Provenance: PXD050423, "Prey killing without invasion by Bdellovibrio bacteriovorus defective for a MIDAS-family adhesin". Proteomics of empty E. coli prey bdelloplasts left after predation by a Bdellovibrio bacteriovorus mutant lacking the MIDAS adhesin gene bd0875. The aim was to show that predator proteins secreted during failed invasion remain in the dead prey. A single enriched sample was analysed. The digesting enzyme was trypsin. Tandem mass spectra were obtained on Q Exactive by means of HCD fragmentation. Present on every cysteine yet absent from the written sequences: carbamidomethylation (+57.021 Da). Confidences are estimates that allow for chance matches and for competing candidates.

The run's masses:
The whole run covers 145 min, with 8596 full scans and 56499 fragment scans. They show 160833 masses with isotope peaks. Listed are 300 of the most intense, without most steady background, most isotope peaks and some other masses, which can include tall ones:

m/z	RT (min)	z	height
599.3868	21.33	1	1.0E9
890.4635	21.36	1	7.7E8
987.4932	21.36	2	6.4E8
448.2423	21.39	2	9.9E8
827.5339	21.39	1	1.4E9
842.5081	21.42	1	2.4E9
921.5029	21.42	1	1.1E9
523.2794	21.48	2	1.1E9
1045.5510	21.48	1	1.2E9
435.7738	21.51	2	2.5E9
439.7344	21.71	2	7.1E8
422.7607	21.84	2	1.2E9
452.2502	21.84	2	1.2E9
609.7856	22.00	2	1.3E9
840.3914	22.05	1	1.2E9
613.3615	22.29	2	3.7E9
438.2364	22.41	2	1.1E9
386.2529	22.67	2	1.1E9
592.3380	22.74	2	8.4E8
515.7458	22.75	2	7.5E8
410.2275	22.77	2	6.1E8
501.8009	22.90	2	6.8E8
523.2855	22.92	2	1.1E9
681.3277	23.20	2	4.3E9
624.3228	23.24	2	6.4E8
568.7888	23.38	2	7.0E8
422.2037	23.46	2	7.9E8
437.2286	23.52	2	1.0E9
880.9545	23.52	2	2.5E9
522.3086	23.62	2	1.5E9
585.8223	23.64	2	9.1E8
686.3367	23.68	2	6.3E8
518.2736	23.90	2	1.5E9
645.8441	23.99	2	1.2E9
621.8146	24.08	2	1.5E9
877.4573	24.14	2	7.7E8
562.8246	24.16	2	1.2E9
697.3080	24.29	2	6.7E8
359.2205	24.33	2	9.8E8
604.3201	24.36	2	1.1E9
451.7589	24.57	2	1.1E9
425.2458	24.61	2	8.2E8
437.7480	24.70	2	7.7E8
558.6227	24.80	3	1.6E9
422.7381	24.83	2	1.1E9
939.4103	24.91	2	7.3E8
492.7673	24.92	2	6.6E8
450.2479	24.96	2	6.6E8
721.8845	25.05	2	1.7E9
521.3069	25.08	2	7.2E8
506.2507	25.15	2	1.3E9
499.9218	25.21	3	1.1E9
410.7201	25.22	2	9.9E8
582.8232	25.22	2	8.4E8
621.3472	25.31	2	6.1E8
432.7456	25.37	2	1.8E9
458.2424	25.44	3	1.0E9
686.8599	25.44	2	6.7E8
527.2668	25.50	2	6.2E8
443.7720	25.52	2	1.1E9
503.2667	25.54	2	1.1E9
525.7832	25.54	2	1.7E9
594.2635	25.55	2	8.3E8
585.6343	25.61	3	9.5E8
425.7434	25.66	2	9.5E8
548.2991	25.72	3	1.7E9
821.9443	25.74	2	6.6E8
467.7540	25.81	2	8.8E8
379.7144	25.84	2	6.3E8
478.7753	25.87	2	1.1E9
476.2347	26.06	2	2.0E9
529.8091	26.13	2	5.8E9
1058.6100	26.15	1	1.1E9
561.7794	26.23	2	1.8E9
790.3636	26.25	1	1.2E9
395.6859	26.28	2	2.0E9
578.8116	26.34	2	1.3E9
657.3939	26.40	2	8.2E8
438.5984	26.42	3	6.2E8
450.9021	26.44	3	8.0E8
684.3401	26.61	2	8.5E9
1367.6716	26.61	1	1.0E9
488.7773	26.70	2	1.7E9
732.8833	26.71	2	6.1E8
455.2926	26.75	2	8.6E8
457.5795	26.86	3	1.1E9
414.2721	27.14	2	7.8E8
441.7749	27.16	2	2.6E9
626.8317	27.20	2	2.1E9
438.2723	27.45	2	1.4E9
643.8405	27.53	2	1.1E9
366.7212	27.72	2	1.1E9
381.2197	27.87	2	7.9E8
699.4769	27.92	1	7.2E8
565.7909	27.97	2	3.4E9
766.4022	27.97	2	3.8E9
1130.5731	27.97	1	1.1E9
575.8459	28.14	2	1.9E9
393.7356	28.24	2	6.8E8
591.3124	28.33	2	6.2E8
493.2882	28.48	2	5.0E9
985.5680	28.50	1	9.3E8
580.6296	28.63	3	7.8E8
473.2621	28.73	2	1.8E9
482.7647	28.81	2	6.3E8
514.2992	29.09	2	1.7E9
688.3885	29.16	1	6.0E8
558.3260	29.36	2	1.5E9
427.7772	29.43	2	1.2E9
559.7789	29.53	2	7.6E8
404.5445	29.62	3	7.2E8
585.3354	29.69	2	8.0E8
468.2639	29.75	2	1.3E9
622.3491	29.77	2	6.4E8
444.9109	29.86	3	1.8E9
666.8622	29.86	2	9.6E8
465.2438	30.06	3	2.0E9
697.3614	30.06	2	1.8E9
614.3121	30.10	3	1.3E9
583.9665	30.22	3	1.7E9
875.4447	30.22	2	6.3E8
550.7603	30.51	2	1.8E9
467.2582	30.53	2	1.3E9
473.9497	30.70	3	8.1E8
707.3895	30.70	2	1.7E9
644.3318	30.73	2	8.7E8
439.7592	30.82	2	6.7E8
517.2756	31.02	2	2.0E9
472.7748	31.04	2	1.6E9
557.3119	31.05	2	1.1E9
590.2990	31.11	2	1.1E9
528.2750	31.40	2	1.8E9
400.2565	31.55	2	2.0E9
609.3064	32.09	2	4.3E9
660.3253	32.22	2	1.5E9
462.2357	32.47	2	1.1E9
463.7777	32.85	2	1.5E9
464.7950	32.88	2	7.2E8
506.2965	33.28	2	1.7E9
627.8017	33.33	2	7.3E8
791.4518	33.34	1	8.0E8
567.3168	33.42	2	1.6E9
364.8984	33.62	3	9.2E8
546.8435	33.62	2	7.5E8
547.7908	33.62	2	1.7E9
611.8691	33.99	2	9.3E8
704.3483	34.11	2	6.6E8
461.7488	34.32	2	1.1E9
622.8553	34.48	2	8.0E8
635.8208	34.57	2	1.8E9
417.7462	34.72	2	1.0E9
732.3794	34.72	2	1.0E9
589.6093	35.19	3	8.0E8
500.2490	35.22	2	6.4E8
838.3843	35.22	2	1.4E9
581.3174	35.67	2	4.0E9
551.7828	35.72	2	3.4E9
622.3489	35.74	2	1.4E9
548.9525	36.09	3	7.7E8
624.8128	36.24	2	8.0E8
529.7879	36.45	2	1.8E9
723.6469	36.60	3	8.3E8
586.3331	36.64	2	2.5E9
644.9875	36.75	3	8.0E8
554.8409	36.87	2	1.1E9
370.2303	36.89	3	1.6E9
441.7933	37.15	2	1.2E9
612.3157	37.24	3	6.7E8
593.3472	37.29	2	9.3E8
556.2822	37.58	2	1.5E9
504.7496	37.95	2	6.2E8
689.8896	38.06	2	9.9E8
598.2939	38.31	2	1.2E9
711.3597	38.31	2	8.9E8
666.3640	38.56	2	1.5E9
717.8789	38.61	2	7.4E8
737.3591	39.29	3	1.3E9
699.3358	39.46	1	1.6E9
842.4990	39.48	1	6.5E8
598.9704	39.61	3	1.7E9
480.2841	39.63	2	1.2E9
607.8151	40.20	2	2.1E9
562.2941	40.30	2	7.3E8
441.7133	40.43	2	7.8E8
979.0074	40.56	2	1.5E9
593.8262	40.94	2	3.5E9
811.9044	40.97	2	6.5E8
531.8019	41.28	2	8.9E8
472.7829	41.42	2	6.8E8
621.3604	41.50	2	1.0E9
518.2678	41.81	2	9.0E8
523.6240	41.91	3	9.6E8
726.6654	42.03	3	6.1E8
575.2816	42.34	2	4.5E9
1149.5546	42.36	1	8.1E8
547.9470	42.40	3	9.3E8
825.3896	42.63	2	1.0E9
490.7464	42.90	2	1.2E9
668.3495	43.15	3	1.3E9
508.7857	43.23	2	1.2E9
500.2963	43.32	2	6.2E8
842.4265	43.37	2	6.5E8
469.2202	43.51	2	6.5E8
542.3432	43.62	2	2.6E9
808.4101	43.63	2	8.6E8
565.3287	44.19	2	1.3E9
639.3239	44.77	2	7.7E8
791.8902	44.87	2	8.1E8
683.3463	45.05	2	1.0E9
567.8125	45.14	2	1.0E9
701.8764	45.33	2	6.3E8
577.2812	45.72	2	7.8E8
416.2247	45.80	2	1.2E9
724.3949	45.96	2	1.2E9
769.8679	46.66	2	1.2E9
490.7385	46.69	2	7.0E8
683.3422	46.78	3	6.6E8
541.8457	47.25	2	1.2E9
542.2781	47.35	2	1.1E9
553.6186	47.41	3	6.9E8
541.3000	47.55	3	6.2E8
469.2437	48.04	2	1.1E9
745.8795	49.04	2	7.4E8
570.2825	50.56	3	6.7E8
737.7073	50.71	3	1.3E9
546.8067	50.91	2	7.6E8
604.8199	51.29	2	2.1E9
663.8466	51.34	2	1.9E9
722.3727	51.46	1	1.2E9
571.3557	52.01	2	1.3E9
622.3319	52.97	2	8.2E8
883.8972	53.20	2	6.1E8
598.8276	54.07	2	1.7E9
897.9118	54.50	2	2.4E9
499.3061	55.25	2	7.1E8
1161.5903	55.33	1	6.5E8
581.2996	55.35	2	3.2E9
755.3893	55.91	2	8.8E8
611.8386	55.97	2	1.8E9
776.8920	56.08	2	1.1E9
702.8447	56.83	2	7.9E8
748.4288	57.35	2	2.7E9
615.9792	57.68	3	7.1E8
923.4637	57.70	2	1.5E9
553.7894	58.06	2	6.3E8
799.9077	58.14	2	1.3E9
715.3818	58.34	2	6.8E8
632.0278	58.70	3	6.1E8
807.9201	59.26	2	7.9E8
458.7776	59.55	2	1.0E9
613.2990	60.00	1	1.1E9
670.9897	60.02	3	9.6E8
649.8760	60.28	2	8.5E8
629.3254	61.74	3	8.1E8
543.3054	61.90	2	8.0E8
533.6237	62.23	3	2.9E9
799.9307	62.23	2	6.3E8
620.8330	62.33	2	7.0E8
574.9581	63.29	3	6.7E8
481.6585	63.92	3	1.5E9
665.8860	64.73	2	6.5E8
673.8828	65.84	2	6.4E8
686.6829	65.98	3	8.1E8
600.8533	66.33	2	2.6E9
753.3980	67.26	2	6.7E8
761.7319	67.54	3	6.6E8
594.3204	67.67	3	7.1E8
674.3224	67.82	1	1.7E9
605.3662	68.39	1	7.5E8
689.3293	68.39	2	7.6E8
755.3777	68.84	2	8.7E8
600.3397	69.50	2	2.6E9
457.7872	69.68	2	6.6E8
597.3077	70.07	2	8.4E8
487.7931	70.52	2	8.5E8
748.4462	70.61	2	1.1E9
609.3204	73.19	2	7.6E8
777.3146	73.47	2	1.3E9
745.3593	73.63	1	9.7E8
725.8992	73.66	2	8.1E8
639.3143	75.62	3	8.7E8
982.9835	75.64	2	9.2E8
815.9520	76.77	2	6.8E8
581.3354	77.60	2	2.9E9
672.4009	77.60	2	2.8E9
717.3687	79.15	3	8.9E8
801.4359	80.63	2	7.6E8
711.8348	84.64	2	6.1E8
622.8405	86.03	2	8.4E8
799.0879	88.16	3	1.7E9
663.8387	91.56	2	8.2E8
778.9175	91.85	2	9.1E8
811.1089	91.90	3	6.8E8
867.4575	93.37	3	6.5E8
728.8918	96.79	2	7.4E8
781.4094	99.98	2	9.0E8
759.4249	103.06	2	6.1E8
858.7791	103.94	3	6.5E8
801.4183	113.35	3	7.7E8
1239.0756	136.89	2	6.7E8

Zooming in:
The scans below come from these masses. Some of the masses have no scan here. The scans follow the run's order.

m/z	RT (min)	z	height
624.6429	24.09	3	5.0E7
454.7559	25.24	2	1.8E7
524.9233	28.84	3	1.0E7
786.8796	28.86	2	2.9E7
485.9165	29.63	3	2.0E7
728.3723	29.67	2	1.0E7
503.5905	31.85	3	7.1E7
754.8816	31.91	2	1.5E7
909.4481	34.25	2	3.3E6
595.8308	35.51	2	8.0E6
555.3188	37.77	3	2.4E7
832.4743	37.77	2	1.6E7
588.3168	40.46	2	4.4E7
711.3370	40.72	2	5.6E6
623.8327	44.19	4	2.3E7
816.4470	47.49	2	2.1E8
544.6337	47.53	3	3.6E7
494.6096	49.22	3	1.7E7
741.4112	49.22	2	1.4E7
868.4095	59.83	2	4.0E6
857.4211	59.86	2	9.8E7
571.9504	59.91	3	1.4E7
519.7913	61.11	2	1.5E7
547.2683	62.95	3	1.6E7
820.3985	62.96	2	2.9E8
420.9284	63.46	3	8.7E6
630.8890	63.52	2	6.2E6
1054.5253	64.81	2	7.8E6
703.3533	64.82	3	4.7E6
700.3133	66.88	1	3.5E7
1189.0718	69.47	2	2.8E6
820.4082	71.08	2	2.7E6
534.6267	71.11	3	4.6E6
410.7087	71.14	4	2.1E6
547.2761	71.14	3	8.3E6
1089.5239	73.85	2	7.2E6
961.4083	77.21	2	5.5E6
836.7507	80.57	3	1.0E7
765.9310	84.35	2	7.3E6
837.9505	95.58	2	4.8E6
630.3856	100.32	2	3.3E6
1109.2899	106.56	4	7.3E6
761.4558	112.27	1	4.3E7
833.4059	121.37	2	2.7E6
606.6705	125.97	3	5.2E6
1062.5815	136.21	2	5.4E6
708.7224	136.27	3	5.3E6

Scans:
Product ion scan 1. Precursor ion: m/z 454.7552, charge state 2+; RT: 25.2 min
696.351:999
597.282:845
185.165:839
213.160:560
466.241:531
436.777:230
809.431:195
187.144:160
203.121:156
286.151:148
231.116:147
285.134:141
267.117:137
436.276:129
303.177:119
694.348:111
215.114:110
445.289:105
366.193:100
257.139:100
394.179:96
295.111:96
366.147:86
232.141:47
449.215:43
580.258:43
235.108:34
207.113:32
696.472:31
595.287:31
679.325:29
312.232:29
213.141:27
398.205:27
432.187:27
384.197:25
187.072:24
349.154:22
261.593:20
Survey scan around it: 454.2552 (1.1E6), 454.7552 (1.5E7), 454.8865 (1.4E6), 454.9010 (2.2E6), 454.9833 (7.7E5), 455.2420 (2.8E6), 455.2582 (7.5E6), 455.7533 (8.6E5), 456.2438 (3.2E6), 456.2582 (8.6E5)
Call: VLVMYAGR [99%]
Explained peaks: 185.165 a2, 203.121 VM-CO internal, 207.113 YA-CO internal, 213.160 b2, 215.114 y2-NH3, 231.116 VM internal, 232.141 y2, 235.108 YA internal, 267.117 MY-CO internal, 286.151 y3-NH3, 295.111 MY internal, 303.177 y3, 312.232 b3, 366.147 MYA internal, 394.179 VMY internal, 449.215 y4-NH3, 466.241 y4, 580.258 y5-NH3, 597.282 y5, 679.325 y6-NH3, 696.351 y6, 809.431 y7

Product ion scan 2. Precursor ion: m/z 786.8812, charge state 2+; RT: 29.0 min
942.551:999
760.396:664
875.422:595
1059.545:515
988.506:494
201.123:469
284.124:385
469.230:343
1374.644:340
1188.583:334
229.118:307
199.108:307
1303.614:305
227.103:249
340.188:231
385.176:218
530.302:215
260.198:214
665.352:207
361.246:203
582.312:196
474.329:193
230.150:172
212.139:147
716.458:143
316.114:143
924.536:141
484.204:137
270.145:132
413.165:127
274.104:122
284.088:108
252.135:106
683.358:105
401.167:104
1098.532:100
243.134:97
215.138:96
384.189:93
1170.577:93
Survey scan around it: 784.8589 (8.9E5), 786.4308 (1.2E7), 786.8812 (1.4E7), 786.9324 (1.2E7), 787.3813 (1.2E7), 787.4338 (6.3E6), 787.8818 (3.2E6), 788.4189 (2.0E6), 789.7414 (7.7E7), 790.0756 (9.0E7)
Call: TPADEALDTELNQR [99%]
Explained peaks: 199.108 b2, 215.138 EL-CO internal, 243.134 EL internal, 252.135 b3-H2O, 270.145 b3, 284.124 PAD internal, 316.114 ADE internal, 385.176 b4, 413.165 PADE internal, 484.204 PADEA internal, 530.302 y4, 760.396 y6, 875.422 y7, 988.506 y8, 1059.545 y9, 1170.577 y10-H2O, 1188.583 y10, 1303.614 y11, 1374.644 y12
Likely interfering peptide: VEGDTKPELELTLK (2+, m/z 786.43): 229.118 b2, 260.198 y2, 361.246 y3, 401.167 b4, 474.329 y4, 716.458 y6, 942.551 y8, 1098.532 b10

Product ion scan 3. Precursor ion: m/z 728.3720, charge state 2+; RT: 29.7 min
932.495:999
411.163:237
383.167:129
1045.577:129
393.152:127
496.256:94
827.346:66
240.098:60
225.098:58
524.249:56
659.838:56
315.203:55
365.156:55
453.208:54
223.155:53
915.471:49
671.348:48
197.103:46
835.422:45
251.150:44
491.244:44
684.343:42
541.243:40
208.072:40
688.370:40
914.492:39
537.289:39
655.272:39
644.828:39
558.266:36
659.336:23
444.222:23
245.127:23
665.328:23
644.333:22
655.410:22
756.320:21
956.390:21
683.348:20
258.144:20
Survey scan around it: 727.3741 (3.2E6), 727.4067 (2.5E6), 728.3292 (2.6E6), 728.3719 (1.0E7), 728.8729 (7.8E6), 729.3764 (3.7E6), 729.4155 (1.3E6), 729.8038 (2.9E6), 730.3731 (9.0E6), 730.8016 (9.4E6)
Call: DASHLPFAQNISR [85%]
Explained peaks: 197.103 SH-CO internal, 223.155 HL-CO internal, 225.098 SH internal, 245.127 y2-NH3, 251.150 HL internal, 383.167 a4, 393.152 b4-H2O, 411.163 b4, 444.222 PFAQ internal, 524.249 b5, 558.266 PFAQN internal, 671.348 y6-NH3, 688.370 y6, 914.492 y8-H2O, 915.471 y8-NH3, 932.495 y8, 1045.577 y9

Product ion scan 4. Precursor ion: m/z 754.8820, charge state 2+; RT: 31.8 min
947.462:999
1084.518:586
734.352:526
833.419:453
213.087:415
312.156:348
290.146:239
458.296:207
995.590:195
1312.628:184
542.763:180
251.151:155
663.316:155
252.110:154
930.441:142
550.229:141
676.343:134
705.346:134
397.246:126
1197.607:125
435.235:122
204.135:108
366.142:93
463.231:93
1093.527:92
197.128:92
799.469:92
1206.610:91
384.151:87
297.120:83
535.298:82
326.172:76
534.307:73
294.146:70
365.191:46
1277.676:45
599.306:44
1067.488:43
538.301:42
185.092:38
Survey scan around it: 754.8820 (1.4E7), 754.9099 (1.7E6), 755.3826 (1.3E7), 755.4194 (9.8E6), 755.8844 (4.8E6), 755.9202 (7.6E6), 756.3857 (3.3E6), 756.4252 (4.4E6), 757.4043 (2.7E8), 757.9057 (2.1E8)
Call: VPDIHNVALMEDR [99%]
Explained peaks: 185.092 PD-CO internal, 197.128 b2, 213.087 PD internal, 251.151 IH internal, 252.110 HN internal, 290.146 y2, 294.146 b3-H2O, 312.156 b3, 326.172 PDI internal, 365.191 IHN internal, 463.231 PDIH internal, 542.763 y9^2, 550.229 y4, 599.306 y10^2, 663.316 y5, 676.343 b6, 705.346 y12^2, 734.352 y6, 833.419 y7, 930.441 y8-NH3, 947.462 y8, 1067.488 y9-NH3, 1084.518 y9, 1197.607 y10, 1312.628 y11

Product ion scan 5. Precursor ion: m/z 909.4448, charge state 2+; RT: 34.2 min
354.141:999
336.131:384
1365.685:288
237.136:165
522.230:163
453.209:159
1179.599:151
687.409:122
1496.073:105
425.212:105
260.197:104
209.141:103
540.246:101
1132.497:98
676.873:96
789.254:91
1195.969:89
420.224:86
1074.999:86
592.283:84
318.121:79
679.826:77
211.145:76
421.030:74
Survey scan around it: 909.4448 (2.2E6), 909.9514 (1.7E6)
Call: SEHVSVSEFEGQEILK [90%]
Explained peaks: 209.141 HV-CO internal, 237.136 HV internal, 260.197 y2, 336.131 b3-H2O, 354.141 b3, 425.212 a4, 453.209 b4, 522.230 b5-H2O, 540.246 b5, 687.409 y6, 1179.599 y10, 1365.685 y12

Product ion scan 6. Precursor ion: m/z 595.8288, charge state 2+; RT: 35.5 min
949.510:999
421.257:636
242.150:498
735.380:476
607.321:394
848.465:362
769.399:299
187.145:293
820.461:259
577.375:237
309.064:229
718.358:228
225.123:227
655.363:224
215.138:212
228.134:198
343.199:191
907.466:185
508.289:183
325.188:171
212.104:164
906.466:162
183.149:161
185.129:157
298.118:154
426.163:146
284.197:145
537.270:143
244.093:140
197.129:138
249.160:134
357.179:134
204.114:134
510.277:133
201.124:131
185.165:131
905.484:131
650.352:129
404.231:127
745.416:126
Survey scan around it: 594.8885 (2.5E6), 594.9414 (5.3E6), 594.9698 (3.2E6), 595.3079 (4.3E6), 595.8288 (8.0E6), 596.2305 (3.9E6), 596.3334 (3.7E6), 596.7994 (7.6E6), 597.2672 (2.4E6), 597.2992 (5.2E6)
Call: LQTLQADFVR [99%]
Explained peaks: 187.145 TL-CO internal, 197.129 TL-H2O internal, 215.138 TL internal, 225.123 b2-NH3, 242.150 b2, 325.188 b3-H2O, 343.199 b3, 404.231 y3-NH3, 421.257 y3, 607.321 y5, 718.358 y6-NH3, 735.380 y6, 848.465 y7, 949.510 y8

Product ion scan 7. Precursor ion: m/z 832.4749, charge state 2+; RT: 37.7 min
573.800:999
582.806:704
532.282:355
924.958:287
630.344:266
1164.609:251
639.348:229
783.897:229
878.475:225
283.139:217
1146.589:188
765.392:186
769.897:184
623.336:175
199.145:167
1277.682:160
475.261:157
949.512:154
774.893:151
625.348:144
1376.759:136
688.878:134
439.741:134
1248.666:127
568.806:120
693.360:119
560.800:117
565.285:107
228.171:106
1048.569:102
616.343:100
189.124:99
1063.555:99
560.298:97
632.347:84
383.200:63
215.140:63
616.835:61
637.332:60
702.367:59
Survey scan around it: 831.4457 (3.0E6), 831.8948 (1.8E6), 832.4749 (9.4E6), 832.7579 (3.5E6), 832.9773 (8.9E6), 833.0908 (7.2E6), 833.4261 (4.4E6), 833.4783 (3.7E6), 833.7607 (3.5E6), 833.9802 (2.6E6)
Call: KLEEHGALANTIVVVA [99%]
Explained peaks: 189.124 y2, 199.145 VV internal, 215.140 TI internal, 439.741 b8^2, 475.261 b9^2, 532.282 b10^2, 573.800 b11-H2O^2, 582.806 b11^2, 630.344 b12-H2O^2, 637.332 b5, 639.348 b12^2, 688.878 b13^2, 765.392 b7, 878.475 b8, 949.512 b9, 1063.555 b10, 1146.589 b11-H2O, 1164.609 b11, 1277.682 b12, 1376.759 b13

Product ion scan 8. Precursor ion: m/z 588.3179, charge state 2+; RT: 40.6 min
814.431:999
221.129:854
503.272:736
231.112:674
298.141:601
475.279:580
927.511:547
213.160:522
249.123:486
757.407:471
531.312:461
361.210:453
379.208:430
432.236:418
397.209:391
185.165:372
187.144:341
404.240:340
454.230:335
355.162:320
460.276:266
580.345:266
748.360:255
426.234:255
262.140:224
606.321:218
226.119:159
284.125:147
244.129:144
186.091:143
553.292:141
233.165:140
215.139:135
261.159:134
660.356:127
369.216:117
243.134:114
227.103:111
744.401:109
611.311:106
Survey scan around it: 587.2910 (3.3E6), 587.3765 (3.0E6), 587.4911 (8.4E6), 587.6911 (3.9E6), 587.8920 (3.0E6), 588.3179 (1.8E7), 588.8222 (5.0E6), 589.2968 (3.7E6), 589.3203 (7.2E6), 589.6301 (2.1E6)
Call: FTLGPEAVVDK [99%]
Explained peaks: 187.144 TL-CO internal, 215.139 TL internal, 221.129 a2, 227.103 PE internal, 231.112 b2-H2O, 244.129 y2-H2O, 249.123 b2, 262.140 y2, 284.125 GPE internal, 298.141 PEA internal, 355.162 GPEA internal, 361.210 y3, 379.208 y7^2, 397.209 LGPE internal, 460.276 y4, 531.312 y5, 660.356 y6, 757.407 y7, 814.431 y8, 927.511 y9

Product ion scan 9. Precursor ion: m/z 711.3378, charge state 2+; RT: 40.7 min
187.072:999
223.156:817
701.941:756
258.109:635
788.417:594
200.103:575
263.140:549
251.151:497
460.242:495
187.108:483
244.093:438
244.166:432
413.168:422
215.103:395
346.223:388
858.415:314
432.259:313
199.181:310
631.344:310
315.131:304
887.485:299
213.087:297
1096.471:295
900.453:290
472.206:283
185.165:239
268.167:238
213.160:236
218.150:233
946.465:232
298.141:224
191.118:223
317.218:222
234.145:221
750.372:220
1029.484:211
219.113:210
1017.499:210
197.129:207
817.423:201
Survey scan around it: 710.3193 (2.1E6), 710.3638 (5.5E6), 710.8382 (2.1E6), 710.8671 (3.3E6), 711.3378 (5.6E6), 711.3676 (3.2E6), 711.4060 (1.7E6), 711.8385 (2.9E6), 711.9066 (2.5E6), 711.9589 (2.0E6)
Call: DAAFAEWGQTTPK [99%]
Explained peaks: 187.072 b2, 244.166 y2, 258.109 b3, 631.344 y6, 817.423 y7, 946.465 y8, 1017.499 y9

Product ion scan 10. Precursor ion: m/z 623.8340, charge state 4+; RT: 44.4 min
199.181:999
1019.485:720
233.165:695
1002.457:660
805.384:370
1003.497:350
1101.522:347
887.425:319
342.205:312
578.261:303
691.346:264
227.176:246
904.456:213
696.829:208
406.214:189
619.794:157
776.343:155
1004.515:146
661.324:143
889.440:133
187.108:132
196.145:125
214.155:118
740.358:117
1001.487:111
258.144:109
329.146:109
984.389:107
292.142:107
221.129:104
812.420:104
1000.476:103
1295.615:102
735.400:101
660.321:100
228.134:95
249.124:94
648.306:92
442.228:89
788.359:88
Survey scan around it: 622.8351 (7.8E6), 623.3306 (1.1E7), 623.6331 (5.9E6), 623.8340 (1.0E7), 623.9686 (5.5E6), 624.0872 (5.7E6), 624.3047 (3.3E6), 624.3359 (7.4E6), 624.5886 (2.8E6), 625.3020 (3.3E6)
Call: LLDTRPAIGTVLNQGDYENFKK [60%]
Explained peaks: 199.181 a2, 227.176 b2, 342.205 b3, 1000.476 y8, 1001.487 y8 isotope

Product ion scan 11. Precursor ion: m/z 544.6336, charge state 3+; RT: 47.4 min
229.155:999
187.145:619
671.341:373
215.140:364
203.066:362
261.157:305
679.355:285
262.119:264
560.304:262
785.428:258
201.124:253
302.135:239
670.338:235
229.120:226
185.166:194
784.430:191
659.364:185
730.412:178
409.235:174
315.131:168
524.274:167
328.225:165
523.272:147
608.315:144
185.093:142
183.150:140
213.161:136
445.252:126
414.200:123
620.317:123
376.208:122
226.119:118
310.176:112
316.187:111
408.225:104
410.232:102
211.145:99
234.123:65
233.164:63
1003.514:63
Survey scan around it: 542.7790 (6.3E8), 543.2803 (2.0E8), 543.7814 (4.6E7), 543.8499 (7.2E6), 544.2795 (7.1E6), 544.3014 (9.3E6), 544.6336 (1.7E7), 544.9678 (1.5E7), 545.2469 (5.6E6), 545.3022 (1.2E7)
Call: TLLVTTGSEAVENAVK [90%]
Explained peaks: 187.145 a2, 215.140 b2, 229.155 y2-NH3, 315.131 ENA internal, 328.225 b3, 414.200 AVEN internal, 560.304 y5, 659.364 y6, 730.412 y7, 1003.514 y10

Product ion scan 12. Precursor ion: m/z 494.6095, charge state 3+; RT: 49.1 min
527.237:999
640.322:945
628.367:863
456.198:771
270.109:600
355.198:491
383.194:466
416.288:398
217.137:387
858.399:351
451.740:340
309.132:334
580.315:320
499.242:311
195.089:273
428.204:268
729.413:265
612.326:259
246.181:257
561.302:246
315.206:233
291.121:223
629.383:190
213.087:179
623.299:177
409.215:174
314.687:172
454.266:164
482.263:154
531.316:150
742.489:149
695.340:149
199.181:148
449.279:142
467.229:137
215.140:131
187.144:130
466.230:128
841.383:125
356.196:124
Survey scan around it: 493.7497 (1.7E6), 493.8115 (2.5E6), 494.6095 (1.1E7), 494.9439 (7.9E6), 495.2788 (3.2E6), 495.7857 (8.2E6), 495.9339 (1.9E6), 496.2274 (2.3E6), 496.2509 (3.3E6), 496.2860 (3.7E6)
Call: HGNFALLTPDGLVK [99%]
Explained peaks: 187.144 LT-CO internal, 195.089 b2, 213.087 PD internal, 215.140 LT internal, 246.181 y2, 270.109 PDG internal, 291.121 b3-H2O, 309.132 b3, 314.687 y6^2, 383.194 PDGL internal, 416.288 y4, 428.204 a4, 456.198 b4, 482.263 PDGLV internal, 499.242 a5, 527.237 b5, 531.316 y5, 612.326 a6, 623.299 b6-NH3, 628.367 y6, 640.322 b6, 729.413 y7

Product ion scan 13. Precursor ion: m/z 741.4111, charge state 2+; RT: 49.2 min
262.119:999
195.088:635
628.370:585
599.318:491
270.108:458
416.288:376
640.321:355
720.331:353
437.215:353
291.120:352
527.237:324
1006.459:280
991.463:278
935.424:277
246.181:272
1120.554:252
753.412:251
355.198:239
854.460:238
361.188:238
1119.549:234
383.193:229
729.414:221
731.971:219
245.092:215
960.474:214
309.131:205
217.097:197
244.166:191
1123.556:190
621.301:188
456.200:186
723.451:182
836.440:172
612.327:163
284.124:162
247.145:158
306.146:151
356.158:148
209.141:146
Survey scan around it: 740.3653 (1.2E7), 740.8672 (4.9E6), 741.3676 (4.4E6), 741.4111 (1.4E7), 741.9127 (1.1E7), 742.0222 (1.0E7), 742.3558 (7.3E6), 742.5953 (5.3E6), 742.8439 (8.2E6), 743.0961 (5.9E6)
The same neutral mass as scan 12, at another charge and at about the same time. Recurring here: that scan's b3, b4, b5, b6, y2, y4, y6 and y7.
Call: HGNFALLTPDGLVK [99%]
Explained peaks: 195.088 b2, 246.181 y2, 270.108 PDG internal, 291.120 b3-H2O, 309.131 b3, 383.193 PDGL internal, 416.288 y4, 456.200 b4, 527.237 b5, 612.327 a6, 628.370 y6, 640.321 b6, 729.414 y7, 753.412 b7, 836.440 b8-H2O, 854.460 b8, 1123.556 b11
Likely interfering peptide: FNVLASQPADFDR (2+, m/z 740.37): 262.119 b2, 361.188 b3, 437.215 y3, 720.331 y6, 935.424 y8, 1006.459 y9, 1119.549 y10

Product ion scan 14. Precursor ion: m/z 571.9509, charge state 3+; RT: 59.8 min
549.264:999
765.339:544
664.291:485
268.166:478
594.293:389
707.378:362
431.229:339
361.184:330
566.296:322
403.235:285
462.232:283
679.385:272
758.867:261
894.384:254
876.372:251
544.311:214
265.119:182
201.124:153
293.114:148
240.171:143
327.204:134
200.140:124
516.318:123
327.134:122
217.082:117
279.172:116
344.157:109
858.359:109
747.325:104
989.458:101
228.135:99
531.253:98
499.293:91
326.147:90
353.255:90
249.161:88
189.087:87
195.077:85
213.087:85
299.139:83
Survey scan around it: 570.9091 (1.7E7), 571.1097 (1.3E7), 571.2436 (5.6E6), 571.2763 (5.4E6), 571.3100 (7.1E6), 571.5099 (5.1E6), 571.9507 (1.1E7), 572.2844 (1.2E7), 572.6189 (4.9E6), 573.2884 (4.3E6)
Call: LPGLYYIETDSTGER [99%]
Explained peaks: 189.087 ST internal, 217.082 TD internal, 240.171 a3, 268.166 b3, 299.139 YY-CO internal, 327.134 YY internal, 344.157 y3-NH3, 361.184 y3, 431.229 PGLY internal, 462.232 y4, 516.318 a5, 531.253 y5-H2O, 544.311 b5, 549.264 y5, 594.293 PGLYY internal, 664.291 y6, 679.385 a6, 707.378 b6, 747.325 y7-H2O, 765.339 y7, 876.372 y8-H2O, 894.384 y8, 989.458 y9-H2O

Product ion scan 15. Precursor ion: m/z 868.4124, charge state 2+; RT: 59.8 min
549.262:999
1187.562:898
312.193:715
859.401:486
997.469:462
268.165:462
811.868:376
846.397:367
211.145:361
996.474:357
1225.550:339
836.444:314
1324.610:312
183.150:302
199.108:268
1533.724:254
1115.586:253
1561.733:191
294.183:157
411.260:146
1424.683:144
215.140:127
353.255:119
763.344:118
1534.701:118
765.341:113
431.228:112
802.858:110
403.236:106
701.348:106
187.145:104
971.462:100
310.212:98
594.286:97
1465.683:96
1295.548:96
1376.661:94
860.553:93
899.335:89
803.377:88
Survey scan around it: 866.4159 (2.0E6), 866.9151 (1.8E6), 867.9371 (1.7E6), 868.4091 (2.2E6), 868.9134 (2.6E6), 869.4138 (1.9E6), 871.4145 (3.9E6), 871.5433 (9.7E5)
Call: LPGLYYIETDSTGER with a sodium ion in place of a proton (+21.982 Da); the site is not settled [35%]
Explained peaks: 183.150 a2, 211.145 b2, 268.165 b3, 431.228 PGLY internal, 549.262 y5, 763.344 y13^2, 765.341 y7, 802.858 y14-H2O^2, 811.868 y14^2, 859.401 p-H2O^2, 899.335 y8-NH3, 1187.562 b10, 1561.733 b14

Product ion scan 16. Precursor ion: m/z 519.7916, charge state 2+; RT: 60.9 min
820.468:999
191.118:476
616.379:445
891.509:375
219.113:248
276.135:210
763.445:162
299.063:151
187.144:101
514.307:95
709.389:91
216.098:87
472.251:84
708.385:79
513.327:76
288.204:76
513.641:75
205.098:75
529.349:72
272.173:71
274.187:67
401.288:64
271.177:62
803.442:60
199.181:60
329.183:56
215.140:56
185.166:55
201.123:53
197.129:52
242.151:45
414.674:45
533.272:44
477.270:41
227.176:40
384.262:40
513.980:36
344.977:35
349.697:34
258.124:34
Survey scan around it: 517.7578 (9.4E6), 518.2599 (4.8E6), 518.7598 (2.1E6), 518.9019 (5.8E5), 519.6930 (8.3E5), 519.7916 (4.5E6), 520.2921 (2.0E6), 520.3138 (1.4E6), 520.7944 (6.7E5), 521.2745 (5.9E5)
Call: FAGFSQLLR [99%]
Explained peaks: 191.118 a2, 199.181 LL-CO internal, 205.098 GF internal, 216.098 SQ internal, 219.113 b2, 227.176 LL internal, 242.151 QL internal, 258.124 b3-H2O, 271.177 y2-NH3, 276.135 b3, 288.204 y2, 329.183 SQL internal, 384.262 y3-NH3, 401.288 y3, 529.349 y4, 616.379 y5, 763.445 y6, 803.442 y7-NH3, 820.468 y7, 891.509 y8

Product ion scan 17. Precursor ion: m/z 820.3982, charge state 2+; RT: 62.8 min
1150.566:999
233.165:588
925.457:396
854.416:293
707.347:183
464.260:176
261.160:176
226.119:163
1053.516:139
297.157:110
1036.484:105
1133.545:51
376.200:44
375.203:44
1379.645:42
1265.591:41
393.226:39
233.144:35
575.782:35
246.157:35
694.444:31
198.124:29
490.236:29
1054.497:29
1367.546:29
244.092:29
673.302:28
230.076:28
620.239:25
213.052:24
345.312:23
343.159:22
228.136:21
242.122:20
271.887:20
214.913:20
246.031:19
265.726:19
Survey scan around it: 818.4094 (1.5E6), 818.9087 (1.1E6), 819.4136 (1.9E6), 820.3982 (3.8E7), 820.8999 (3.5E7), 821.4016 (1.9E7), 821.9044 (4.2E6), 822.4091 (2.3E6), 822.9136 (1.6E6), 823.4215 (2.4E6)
Call: FLNDPQAFNEAFAR [99%]
Explained peaks: 198.124 PQ-CO internal, 226.119 PQ internal, 228.136 LN internal, 230.076 ND internal, 233.165 a2, 244.092 NE internal, 246.157 y2, 261.160 b2, 297.157 PQA internal, 343.159 LND internal, 375.203 b3, 376.200 y3-NH3, 393.226 y3, 464.260 y4, 490.236 b4, 575.782 y10^2, 707.347 y6, 854.416 y7, 925.457 y8, 1036.484 y9-NH3, 1053.516 y9, 1133.545 y10-NH3, 1150.566 y10, 1265.591 y11, 1379.645 y12

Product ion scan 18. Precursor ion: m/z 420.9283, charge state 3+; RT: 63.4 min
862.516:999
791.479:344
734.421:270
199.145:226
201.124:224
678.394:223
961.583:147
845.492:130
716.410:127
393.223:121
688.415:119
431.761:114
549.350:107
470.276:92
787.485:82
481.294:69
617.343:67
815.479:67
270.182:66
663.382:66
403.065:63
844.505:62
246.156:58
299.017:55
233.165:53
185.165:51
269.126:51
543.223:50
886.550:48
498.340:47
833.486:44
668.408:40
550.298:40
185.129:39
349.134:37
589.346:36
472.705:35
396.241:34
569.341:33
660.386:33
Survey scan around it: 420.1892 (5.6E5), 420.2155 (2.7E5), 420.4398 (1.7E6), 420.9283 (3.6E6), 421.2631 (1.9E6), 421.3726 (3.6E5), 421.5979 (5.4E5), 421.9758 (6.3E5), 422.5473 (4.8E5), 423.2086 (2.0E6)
Call: SIVVAIERFVK [99%]
Explained peaks: 185.129 AI internal, 199.145 VV internal, 201.124 b2, 270.182 VVA internal, 396.241 y6^2, 431.761 y7^2, 470.276 AIER internal, 481.294 y8^2, 549.350 y4, 660.386 y5-H2O, 678.394 y5, 791.479 y6, 844.505 y7-H2O, 845.492 y7-NH3, 862.516 y7, 961.583 y8

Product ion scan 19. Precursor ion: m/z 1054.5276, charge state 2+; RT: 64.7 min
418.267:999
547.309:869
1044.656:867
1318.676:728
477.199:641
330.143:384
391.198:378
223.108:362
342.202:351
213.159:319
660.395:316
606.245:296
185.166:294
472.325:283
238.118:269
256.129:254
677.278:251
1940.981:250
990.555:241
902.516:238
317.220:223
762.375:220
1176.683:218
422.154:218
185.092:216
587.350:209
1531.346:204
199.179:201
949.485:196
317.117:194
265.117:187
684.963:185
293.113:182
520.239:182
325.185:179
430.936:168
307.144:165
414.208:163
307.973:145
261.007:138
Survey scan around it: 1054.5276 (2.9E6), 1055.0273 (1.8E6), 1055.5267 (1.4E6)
Call: APSYEELSNSQELLETGIK [90%]
Explained peaks: 238.118 b3-H2O, 256.129 b3, 317.220 y3, 330.143 NSQ internal, 418.267 y4, 422.154 YEE internal, 477.199 PSYE internal, 547.309 y5, 606.245 PSYEE internal, 660.395 y6, 677.278 b6, 902.516 y8, 1318.676 y12

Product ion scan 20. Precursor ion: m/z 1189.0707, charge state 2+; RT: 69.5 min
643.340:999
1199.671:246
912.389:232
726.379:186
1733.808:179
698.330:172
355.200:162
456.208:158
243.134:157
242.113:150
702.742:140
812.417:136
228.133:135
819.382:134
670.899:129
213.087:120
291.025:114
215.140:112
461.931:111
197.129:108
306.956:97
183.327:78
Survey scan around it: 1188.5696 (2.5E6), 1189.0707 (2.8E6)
Call: unassigned

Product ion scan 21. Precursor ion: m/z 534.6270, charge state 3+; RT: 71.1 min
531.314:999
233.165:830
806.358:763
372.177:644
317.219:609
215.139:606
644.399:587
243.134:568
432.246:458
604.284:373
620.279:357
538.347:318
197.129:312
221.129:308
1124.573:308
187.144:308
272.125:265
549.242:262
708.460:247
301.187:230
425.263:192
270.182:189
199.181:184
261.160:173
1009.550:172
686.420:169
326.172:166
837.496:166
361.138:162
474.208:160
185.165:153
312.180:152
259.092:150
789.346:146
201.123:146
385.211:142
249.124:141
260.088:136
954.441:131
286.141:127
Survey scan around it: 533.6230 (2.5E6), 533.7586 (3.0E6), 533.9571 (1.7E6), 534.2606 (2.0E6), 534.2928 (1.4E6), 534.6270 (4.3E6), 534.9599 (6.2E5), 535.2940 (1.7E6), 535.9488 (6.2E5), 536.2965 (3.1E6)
Call: LEEITSGDLIVDGLK [90%]
Explained peaks: 215.139 a2, 243.134 b2, 260.088 SGD internal, 272.125 VDG internal, 286.141 GDL internal, 317.219 y3, 361.138 TSGD internal, 372.177 b3, 385.211 IVDG internal, 432.246 y4, 531.314 y5, 644.399 y6

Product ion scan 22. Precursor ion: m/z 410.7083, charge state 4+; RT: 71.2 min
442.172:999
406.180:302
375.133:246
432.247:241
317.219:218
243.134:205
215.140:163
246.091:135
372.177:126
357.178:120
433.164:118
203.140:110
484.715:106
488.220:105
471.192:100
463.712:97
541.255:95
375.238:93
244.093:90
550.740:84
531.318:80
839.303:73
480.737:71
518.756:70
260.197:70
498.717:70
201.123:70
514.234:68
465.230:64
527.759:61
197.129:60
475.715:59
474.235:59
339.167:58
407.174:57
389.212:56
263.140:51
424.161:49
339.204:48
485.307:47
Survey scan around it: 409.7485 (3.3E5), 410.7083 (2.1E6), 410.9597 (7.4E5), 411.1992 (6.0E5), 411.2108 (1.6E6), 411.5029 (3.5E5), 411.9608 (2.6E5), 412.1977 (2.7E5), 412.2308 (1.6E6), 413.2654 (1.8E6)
Against scan 21, the neutral mass is about 37.94 Da heavier. The peaks in common include scan 21's b2, b3, y3, y4 and y5.
Call: LEEITSGDLIVDGLK plus a calcium ion in place of two protons (+37.947 Da), site not determined [90%]
Explained peaks: 215.140 a2, 243.134 b2, 260.197 y2, 317.219 y3, 372.177 b3, 432.247 y4, 518.756 y10-H2O^2, 527.759 y10^2, 531.318 y5

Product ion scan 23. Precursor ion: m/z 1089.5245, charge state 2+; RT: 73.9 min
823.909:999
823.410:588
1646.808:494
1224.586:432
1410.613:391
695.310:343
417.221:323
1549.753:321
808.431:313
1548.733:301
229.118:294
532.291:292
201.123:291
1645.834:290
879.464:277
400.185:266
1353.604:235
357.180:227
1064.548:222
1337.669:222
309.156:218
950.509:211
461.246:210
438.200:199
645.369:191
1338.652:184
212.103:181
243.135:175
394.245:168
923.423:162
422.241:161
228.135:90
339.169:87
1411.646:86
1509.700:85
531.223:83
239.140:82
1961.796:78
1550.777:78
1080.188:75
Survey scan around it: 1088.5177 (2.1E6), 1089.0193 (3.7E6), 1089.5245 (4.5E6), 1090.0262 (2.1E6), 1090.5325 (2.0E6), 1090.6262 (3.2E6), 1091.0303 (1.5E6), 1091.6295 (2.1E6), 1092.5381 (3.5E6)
Call: LENLQAVGPAFDLDYDQNR [99%]
Explained peaks: 228.135 AVG internal, 243.135 b2, 339.169 b3-H2O, 357.180 b3, 417.221 y3, 695.310 y5, 808.431 b8-NH3, 923.423 y7, 1353.604 y11, 1410.613 y12, 1509.700 y13, 1646.808 b15

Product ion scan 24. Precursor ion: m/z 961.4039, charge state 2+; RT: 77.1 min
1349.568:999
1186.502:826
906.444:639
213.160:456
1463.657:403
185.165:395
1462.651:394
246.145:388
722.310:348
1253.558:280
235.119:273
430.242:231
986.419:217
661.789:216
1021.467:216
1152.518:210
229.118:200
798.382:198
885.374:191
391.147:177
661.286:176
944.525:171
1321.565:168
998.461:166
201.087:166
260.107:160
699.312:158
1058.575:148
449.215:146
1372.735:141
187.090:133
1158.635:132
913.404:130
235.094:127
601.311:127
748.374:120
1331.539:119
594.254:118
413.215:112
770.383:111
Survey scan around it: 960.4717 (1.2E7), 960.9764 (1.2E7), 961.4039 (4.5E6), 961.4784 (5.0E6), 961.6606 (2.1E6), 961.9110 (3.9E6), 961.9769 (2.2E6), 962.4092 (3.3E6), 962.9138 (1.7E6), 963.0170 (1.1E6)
Call: MMQFMTMDGTFGNPASR [99%]
Explained peaks: 235.094 a2, 391.147 b3, 413.215 y4-NH3, 430.242 y4, 601.311 y6, 748.374 y7, 906.444 y9, 1021.467 y10, 1152.518 y11, 1253.558 y12

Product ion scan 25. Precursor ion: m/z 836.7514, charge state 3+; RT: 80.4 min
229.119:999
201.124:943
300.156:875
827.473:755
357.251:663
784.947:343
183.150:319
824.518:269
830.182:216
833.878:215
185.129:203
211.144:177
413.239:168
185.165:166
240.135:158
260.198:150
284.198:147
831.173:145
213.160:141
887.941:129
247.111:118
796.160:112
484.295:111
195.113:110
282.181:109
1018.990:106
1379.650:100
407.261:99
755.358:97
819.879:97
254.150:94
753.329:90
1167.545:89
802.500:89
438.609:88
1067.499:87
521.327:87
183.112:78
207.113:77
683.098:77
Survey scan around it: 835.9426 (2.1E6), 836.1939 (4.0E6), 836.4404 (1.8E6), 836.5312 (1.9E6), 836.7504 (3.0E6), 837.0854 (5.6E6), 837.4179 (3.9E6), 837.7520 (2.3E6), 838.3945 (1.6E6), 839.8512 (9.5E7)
Call: DLALAYSPGVAAPCLEIEKDPLK, carrying a calcium ion in place of two protons (+37.947 Da) at an undetermined site [40%]
Explained peaks: 183.150 PL-CO internal, 185.129 LA internal, 201.124 a2, 211.144 PL internal, 229.119 b2, 240.135 AAP internal, 254.150 PGV internal, 260.198 y2, 300.156 b3, 357.251 y3, 413.239 b4, 887.941 y16^2, 1018.990 b19^2, 1067.499 b20-H2O^2, 1379.650 y11

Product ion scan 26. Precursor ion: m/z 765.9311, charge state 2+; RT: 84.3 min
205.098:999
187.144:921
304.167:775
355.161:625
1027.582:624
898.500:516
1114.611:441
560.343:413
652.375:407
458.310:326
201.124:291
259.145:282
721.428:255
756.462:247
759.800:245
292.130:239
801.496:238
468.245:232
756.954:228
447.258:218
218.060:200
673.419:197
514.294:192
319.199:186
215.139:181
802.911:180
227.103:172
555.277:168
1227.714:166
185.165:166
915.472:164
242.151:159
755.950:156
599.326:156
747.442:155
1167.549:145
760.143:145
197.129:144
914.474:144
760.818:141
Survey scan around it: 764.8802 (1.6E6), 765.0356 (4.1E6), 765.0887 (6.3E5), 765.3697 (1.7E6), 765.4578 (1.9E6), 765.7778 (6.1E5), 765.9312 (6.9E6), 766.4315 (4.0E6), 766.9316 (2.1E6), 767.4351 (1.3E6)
Call: GFVISPEQILQTAK [99%]
Explained peaks: 201.124 y2-NH3, 205.098 b2, 227.103 PE internal, 242.151 QI internal, 304.167 b3, 319.199 y3, 355.161 PEQ internal, 447.258 y4, 468.245 PEQI internal, 514.294 y9^2, 560.343 y5, 673.419 y6, 1027.582 y9, 1114.611 y10

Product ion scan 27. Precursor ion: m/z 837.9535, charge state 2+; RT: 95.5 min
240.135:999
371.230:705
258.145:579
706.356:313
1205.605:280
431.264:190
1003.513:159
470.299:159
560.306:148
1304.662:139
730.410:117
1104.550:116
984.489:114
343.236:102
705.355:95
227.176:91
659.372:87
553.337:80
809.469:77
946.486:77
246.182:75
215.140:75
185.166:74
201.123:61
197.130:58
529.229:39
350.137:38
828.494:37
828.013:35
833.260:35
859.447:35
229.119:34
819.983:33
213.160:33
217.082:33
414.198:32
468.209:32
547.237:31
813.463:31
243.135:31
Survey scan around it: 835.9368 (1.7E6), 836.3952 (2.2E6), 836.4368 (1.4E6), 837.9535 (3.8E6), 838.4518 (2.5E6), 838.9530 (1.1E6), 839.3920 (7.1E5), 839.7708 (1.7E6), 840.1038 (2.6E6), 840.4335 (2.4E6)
Relative to scan 11, the neutral mass is about 43.01 Da heavier. Shared peaks include that scan's y5, y6, y7 and y10. Moved by the same mass: scan 11's b2 to 258.145, b3 to 371.230.
Call: [Carbamyl]-TLLVTTGSEAVENAVK [90%]
Explained peaks: 185.166 LV-CO internal, 201.123 VT internal, 213.160 LV internal, 217.082 SE internal, 227.176 LL internal, 229.119 VE internal, 240.135 b2-H2O, 246.182 y2, 258.145 b2, 343.236 a3, 371.230 b3, 414.198 AVEN internal, 431.264 y4, 470.299 b4, 553.337 b5-H2O, 560.306 y5, 659.372 y6, 730.410 y7, 859.447 y8, 946.486 y9, 1003.513 y10, 1104.550 y11, 1205.605 y12, 1304.662 y13

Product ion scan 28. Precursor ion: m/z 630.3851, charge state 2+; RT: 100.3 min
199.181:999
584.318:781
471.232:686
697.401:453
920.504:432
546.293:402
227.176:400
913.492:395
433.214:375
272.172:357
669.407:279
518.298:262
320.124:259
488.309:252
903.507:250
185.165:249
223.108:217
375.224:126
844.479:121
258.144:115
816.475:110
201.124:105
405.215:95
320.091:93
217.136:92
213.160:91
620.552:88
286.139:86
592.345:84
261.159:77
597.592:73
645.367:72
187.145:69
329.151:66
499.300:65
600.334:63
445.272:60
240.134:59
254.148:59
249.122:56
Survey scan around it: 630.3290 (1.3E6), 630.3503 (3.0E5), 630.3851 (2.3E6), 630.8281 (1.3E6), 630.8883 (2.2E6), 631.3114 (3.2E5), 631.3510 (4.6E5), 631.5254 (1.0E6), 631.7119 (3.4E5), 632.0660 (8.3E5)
Call: LLIGDFILVEK [80%]
Explained peaks: 199.181 a2, 227.176 b2, 258.144 y2-H2O, 286.139 IGD internal, 320.124 GDF internal, 375.224 y3, 488.309 y4, 920.504 y8

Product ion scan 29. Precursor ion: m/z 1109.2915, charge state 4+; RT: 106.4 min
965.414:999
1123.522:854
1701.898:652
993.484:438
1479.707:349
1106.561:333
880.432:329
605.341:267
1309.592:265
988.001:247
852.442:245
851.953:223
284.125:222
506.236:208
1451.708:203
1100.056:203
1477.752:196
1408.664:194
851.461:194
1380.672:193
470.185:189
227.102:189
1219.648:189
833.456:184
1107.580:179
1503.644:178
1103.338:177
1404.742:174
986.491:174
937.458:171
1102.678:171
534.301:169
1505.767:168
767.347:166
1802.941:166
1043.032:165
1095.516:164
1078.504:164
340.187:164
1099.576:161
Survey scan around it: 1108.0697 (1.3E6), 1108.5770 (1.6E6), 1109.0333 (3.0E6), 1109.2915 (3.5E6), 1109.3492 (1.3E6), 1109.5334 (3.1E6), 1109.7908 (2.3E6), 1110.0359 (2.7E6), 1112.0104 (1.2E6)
Call: ARYDNFIGGEWVAPADGEYYQNLTPVTGQLLCEVASSGKR selected as M+2 [85%]
Explained peaks: 284.125 PAD internal, 506.236 b4, 534.301 y5, 605.341 y6, 767.347 b6, 833.456 y8, 851.461 y16^2, 852.442 a7, 880.432 b7, 937.458 b8, 993.484 y9, 1095.516 a10, 1106.561 y10, 1123.522 b10, 1219.648 y11, 1309.592 b11, 1380.672 a12, 1404.742 y13, 1408.664 b12, 1451.708 a13, 1479.707 b13, 1505.767 y14, 1701.898 y16, 1802.941 y17

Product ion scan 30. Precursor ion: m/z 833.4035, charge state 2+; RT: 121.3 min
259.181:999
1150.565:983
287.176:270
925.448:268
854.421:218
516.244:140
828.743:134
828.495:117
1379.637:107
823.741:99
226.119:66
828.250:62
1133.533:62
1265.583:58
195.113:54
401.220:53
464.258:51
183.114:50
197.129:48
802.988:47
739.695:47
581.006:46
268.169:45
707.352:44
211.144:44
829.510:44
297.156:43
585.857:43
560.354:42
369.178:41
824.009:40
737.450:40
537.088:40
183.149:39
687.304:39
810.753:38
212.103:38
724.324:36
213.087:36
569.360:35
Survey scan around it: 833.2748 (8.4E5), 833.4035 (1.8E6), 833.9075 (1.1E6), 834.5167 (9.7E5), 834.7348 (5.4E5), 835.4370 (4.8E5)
Against scan 17, this peptide measures about 26.01 Da heavier. Shared peaks include that scan's y4, y6, y7, y8, y10, y11 and y12. Shifted by that mass: scan 17's b2 to 287.176, b3 to 401.220, b4 to 516.244.
Call: [Delta:H(2)C(2)]-FLNDPQAFNEAFAR [85%]
Explained peaks: 213.087 DP internal, 226.119 PQ internal, 259.181 a2, 287.176 b2, 297.156 PQA internal, 401.220 b3, 464.258 y4, 516.244 b4, 707.352 y6, 724.324 b6-NH3, 854.421 y7, 925.448 y8, 1133.533 y10-NH3, 1150.565 y10, 1265.583 y11, 1379.637 y12

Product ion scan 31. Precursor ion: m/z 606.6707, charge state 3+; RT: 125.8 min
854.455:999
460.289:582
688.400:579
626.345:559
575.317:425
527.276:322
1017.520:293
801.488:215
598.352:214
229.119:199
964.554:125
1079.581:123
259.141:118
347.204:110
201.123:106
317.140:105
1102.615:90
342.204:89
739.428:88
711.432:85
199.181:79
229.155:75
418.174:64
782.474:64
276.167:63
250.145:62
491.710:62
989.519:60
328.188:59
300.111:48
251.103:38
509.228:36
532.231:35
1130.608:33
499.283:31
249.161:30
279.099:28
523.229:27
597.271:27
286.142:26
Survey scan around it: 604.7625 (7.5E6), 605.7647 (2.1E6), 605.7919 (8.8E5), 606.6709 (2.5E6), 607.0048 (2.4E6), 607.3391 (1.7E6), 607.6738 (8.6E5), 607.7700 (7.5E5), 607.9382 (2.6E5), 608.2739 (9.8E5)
Call: RCPLVIDYLIDLATR [99%]
Explained peaks: 201.123 ID-CO internal, 229.119 ID internal, 251.103 DY-CO internal, 259.141 y2-NH3, 276.167 y2, 279.099 DY internal, 300.111 b2-NH3, 317.140 b2, 328.188 VID internal, 342.204 LID internal, 347.204 y3, 460.289 y4, 499.283 a4, 527.276 b4, 575.317 y5, 598.352 a5, 626.345 b5, 688.400 y6, 711.432 a6, 739.428 b6, 801.488 y7, 854.455 b7, 964.554 y8, 989.519 a8, 1017.520 b8, 1079.581 y9, 1102.615 a9, 1130.608 b9

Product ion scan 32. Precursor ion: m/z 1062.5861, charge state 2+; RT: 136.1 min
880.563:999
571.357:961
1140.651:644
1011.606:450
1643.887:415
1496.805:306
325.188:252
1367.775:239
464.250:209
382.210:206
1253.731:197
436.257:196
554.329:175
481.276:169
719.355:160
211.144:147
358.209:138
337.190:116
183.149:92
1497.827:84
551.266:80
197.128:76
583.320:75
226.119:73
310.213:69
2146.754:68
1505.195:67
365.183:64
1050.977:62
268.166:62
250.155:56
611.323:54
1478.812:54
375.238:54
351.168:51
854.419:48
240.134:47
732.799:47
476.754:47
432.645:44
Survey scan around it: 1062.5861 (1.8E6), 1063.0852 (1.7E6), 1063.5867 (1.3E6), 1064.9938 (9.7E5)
Call: GPLNVFENIEMPLVPVLSR [99%]
Explained peaks: 183.149 PL-CO internal, 197.128 VP internal, 211.144 PL internal, 250.155 b3-H2O, 268.166 b3, 310.213 PLV internal, 325.188 PLN internal, 358.209 y3-NH3, 365.183 b4-NH3, 375.238 y3, 382.210 b4, 464.250 b5-NH3, 481.276 b5, 554.329 y5-NH3, 571.357 y5, 611.323 b6-NH3, 880.563 y8, 1011.606 y9, 1140.651 y10, 1253.731 y11, 1367.775 y12, 1478.812 y13-H2O, 1496.805 y13, 1643.887 y14

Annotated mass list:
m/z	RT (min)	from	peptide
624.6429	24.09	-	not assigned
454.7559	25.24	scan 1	VLVMYAGR
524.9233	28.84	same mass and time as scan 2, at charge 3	TPADEALDTELNQR
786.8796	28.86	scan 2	TPADEALDTELNQR
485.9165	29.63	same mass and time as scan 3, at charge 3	DASHLPFAQNISR
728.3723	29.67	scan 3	DASHLPFAQNISR
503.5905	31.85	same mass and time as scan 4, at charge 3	VPDIHNVALMEDR
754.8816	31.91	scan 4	VPDIHNVALMEDR
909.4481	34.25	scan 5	SEHVSVSEFEGQEILK
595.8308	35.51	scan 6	LQTLQADFVR
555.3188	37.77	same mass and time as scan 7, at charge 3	KLEEHGALANTIVVVA
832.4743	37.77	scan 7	KLEEHGALANTIVVVA
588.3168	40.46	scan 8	FTLGPEAVVDK
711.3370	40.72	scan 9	DAAFAEWGQTTPK
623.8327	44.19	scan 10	LLDTRPAIGTVLNQGDYENFKK (uncertain)
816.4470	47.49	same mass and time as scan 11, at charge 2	TLLVTTGSEAVENAVK
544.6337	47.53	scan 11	TLLVTTGSEAVENAVK
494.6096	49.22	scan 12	HGNFALLTPDGLVK
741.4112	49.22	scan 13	HGNFALLTPDGLVK
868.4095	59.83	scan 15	LPGLYYIETDSTGER with a sodium ion in place of a proton (+21.982 Da) (unlocalised) (only a guess)
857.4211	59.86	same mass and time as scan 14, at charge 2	LPGLYYIETDSTGER
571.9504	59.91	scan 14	LPGLYYIETDSTGER
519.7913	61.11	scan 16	FAGFSQLLR
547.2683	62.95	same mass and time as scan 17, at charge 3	FLNDPQAFNEAFAR
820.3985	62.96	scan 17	FLNDPQAFNEAFAR
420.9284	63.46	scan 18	SIVVAIERFVK
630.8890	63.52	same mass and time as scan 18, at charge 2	SIVVAIERFVK
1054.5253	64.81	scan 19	APSYEELSNSQELLETGIK
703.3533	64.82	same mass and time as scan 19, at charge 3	APSYEELSNSQELLETGIK
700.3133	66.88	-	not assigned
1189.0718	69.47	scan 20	not assigned
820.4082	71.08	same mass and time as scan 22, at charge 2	LEEITSGDLIVDGLK + a calcium ion in place of two protons (+37.947 Da) (site open)
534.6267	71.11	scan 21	LEEITSGDLIVDGLK
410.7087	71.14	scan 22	LEEITSGDLIVDGLK + a calcium ion in place of two protons (+37.947 Da) (site open)
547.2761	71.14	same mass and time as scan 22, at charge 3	LEEITSGDLIVDGLK with a calcium ion in place of two protons (+37.947 Da); the site is not settled
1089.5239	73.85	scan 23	LENLQAVGPAFDLDYDQNR
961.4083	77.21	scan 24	MMQFMTMDGTFGNPASR
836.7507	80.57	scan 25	DLALAYSPGVAAPCLEIEKDPLK plus a calcium ion in place of two protons (+37.947 Da), site not determined (only a guess)
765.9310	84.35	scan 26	GFVISPEQILQTAK
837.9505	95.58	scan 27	[Carbamyl]-TLLVTTGSEAVENAVK
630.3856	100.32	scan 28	LLIGDFILVEK (uncertain)
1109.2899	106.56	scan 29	ARYDNFIGGEWVAPADGEYYQNLTPVTGQLLCEVASSGKR selected as M+2
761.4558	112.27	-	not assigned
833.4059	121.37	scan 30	[Delta:H(2)C(2)]-FLNDPQAFNEAFAR
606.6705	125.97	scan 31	RCPLVIDYLIDLATR
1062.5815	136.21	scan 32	GPLNVFENIEMPLVPVLSR
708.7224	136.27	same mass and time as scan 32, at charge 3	GPLNVFENIEMPLVPVLSR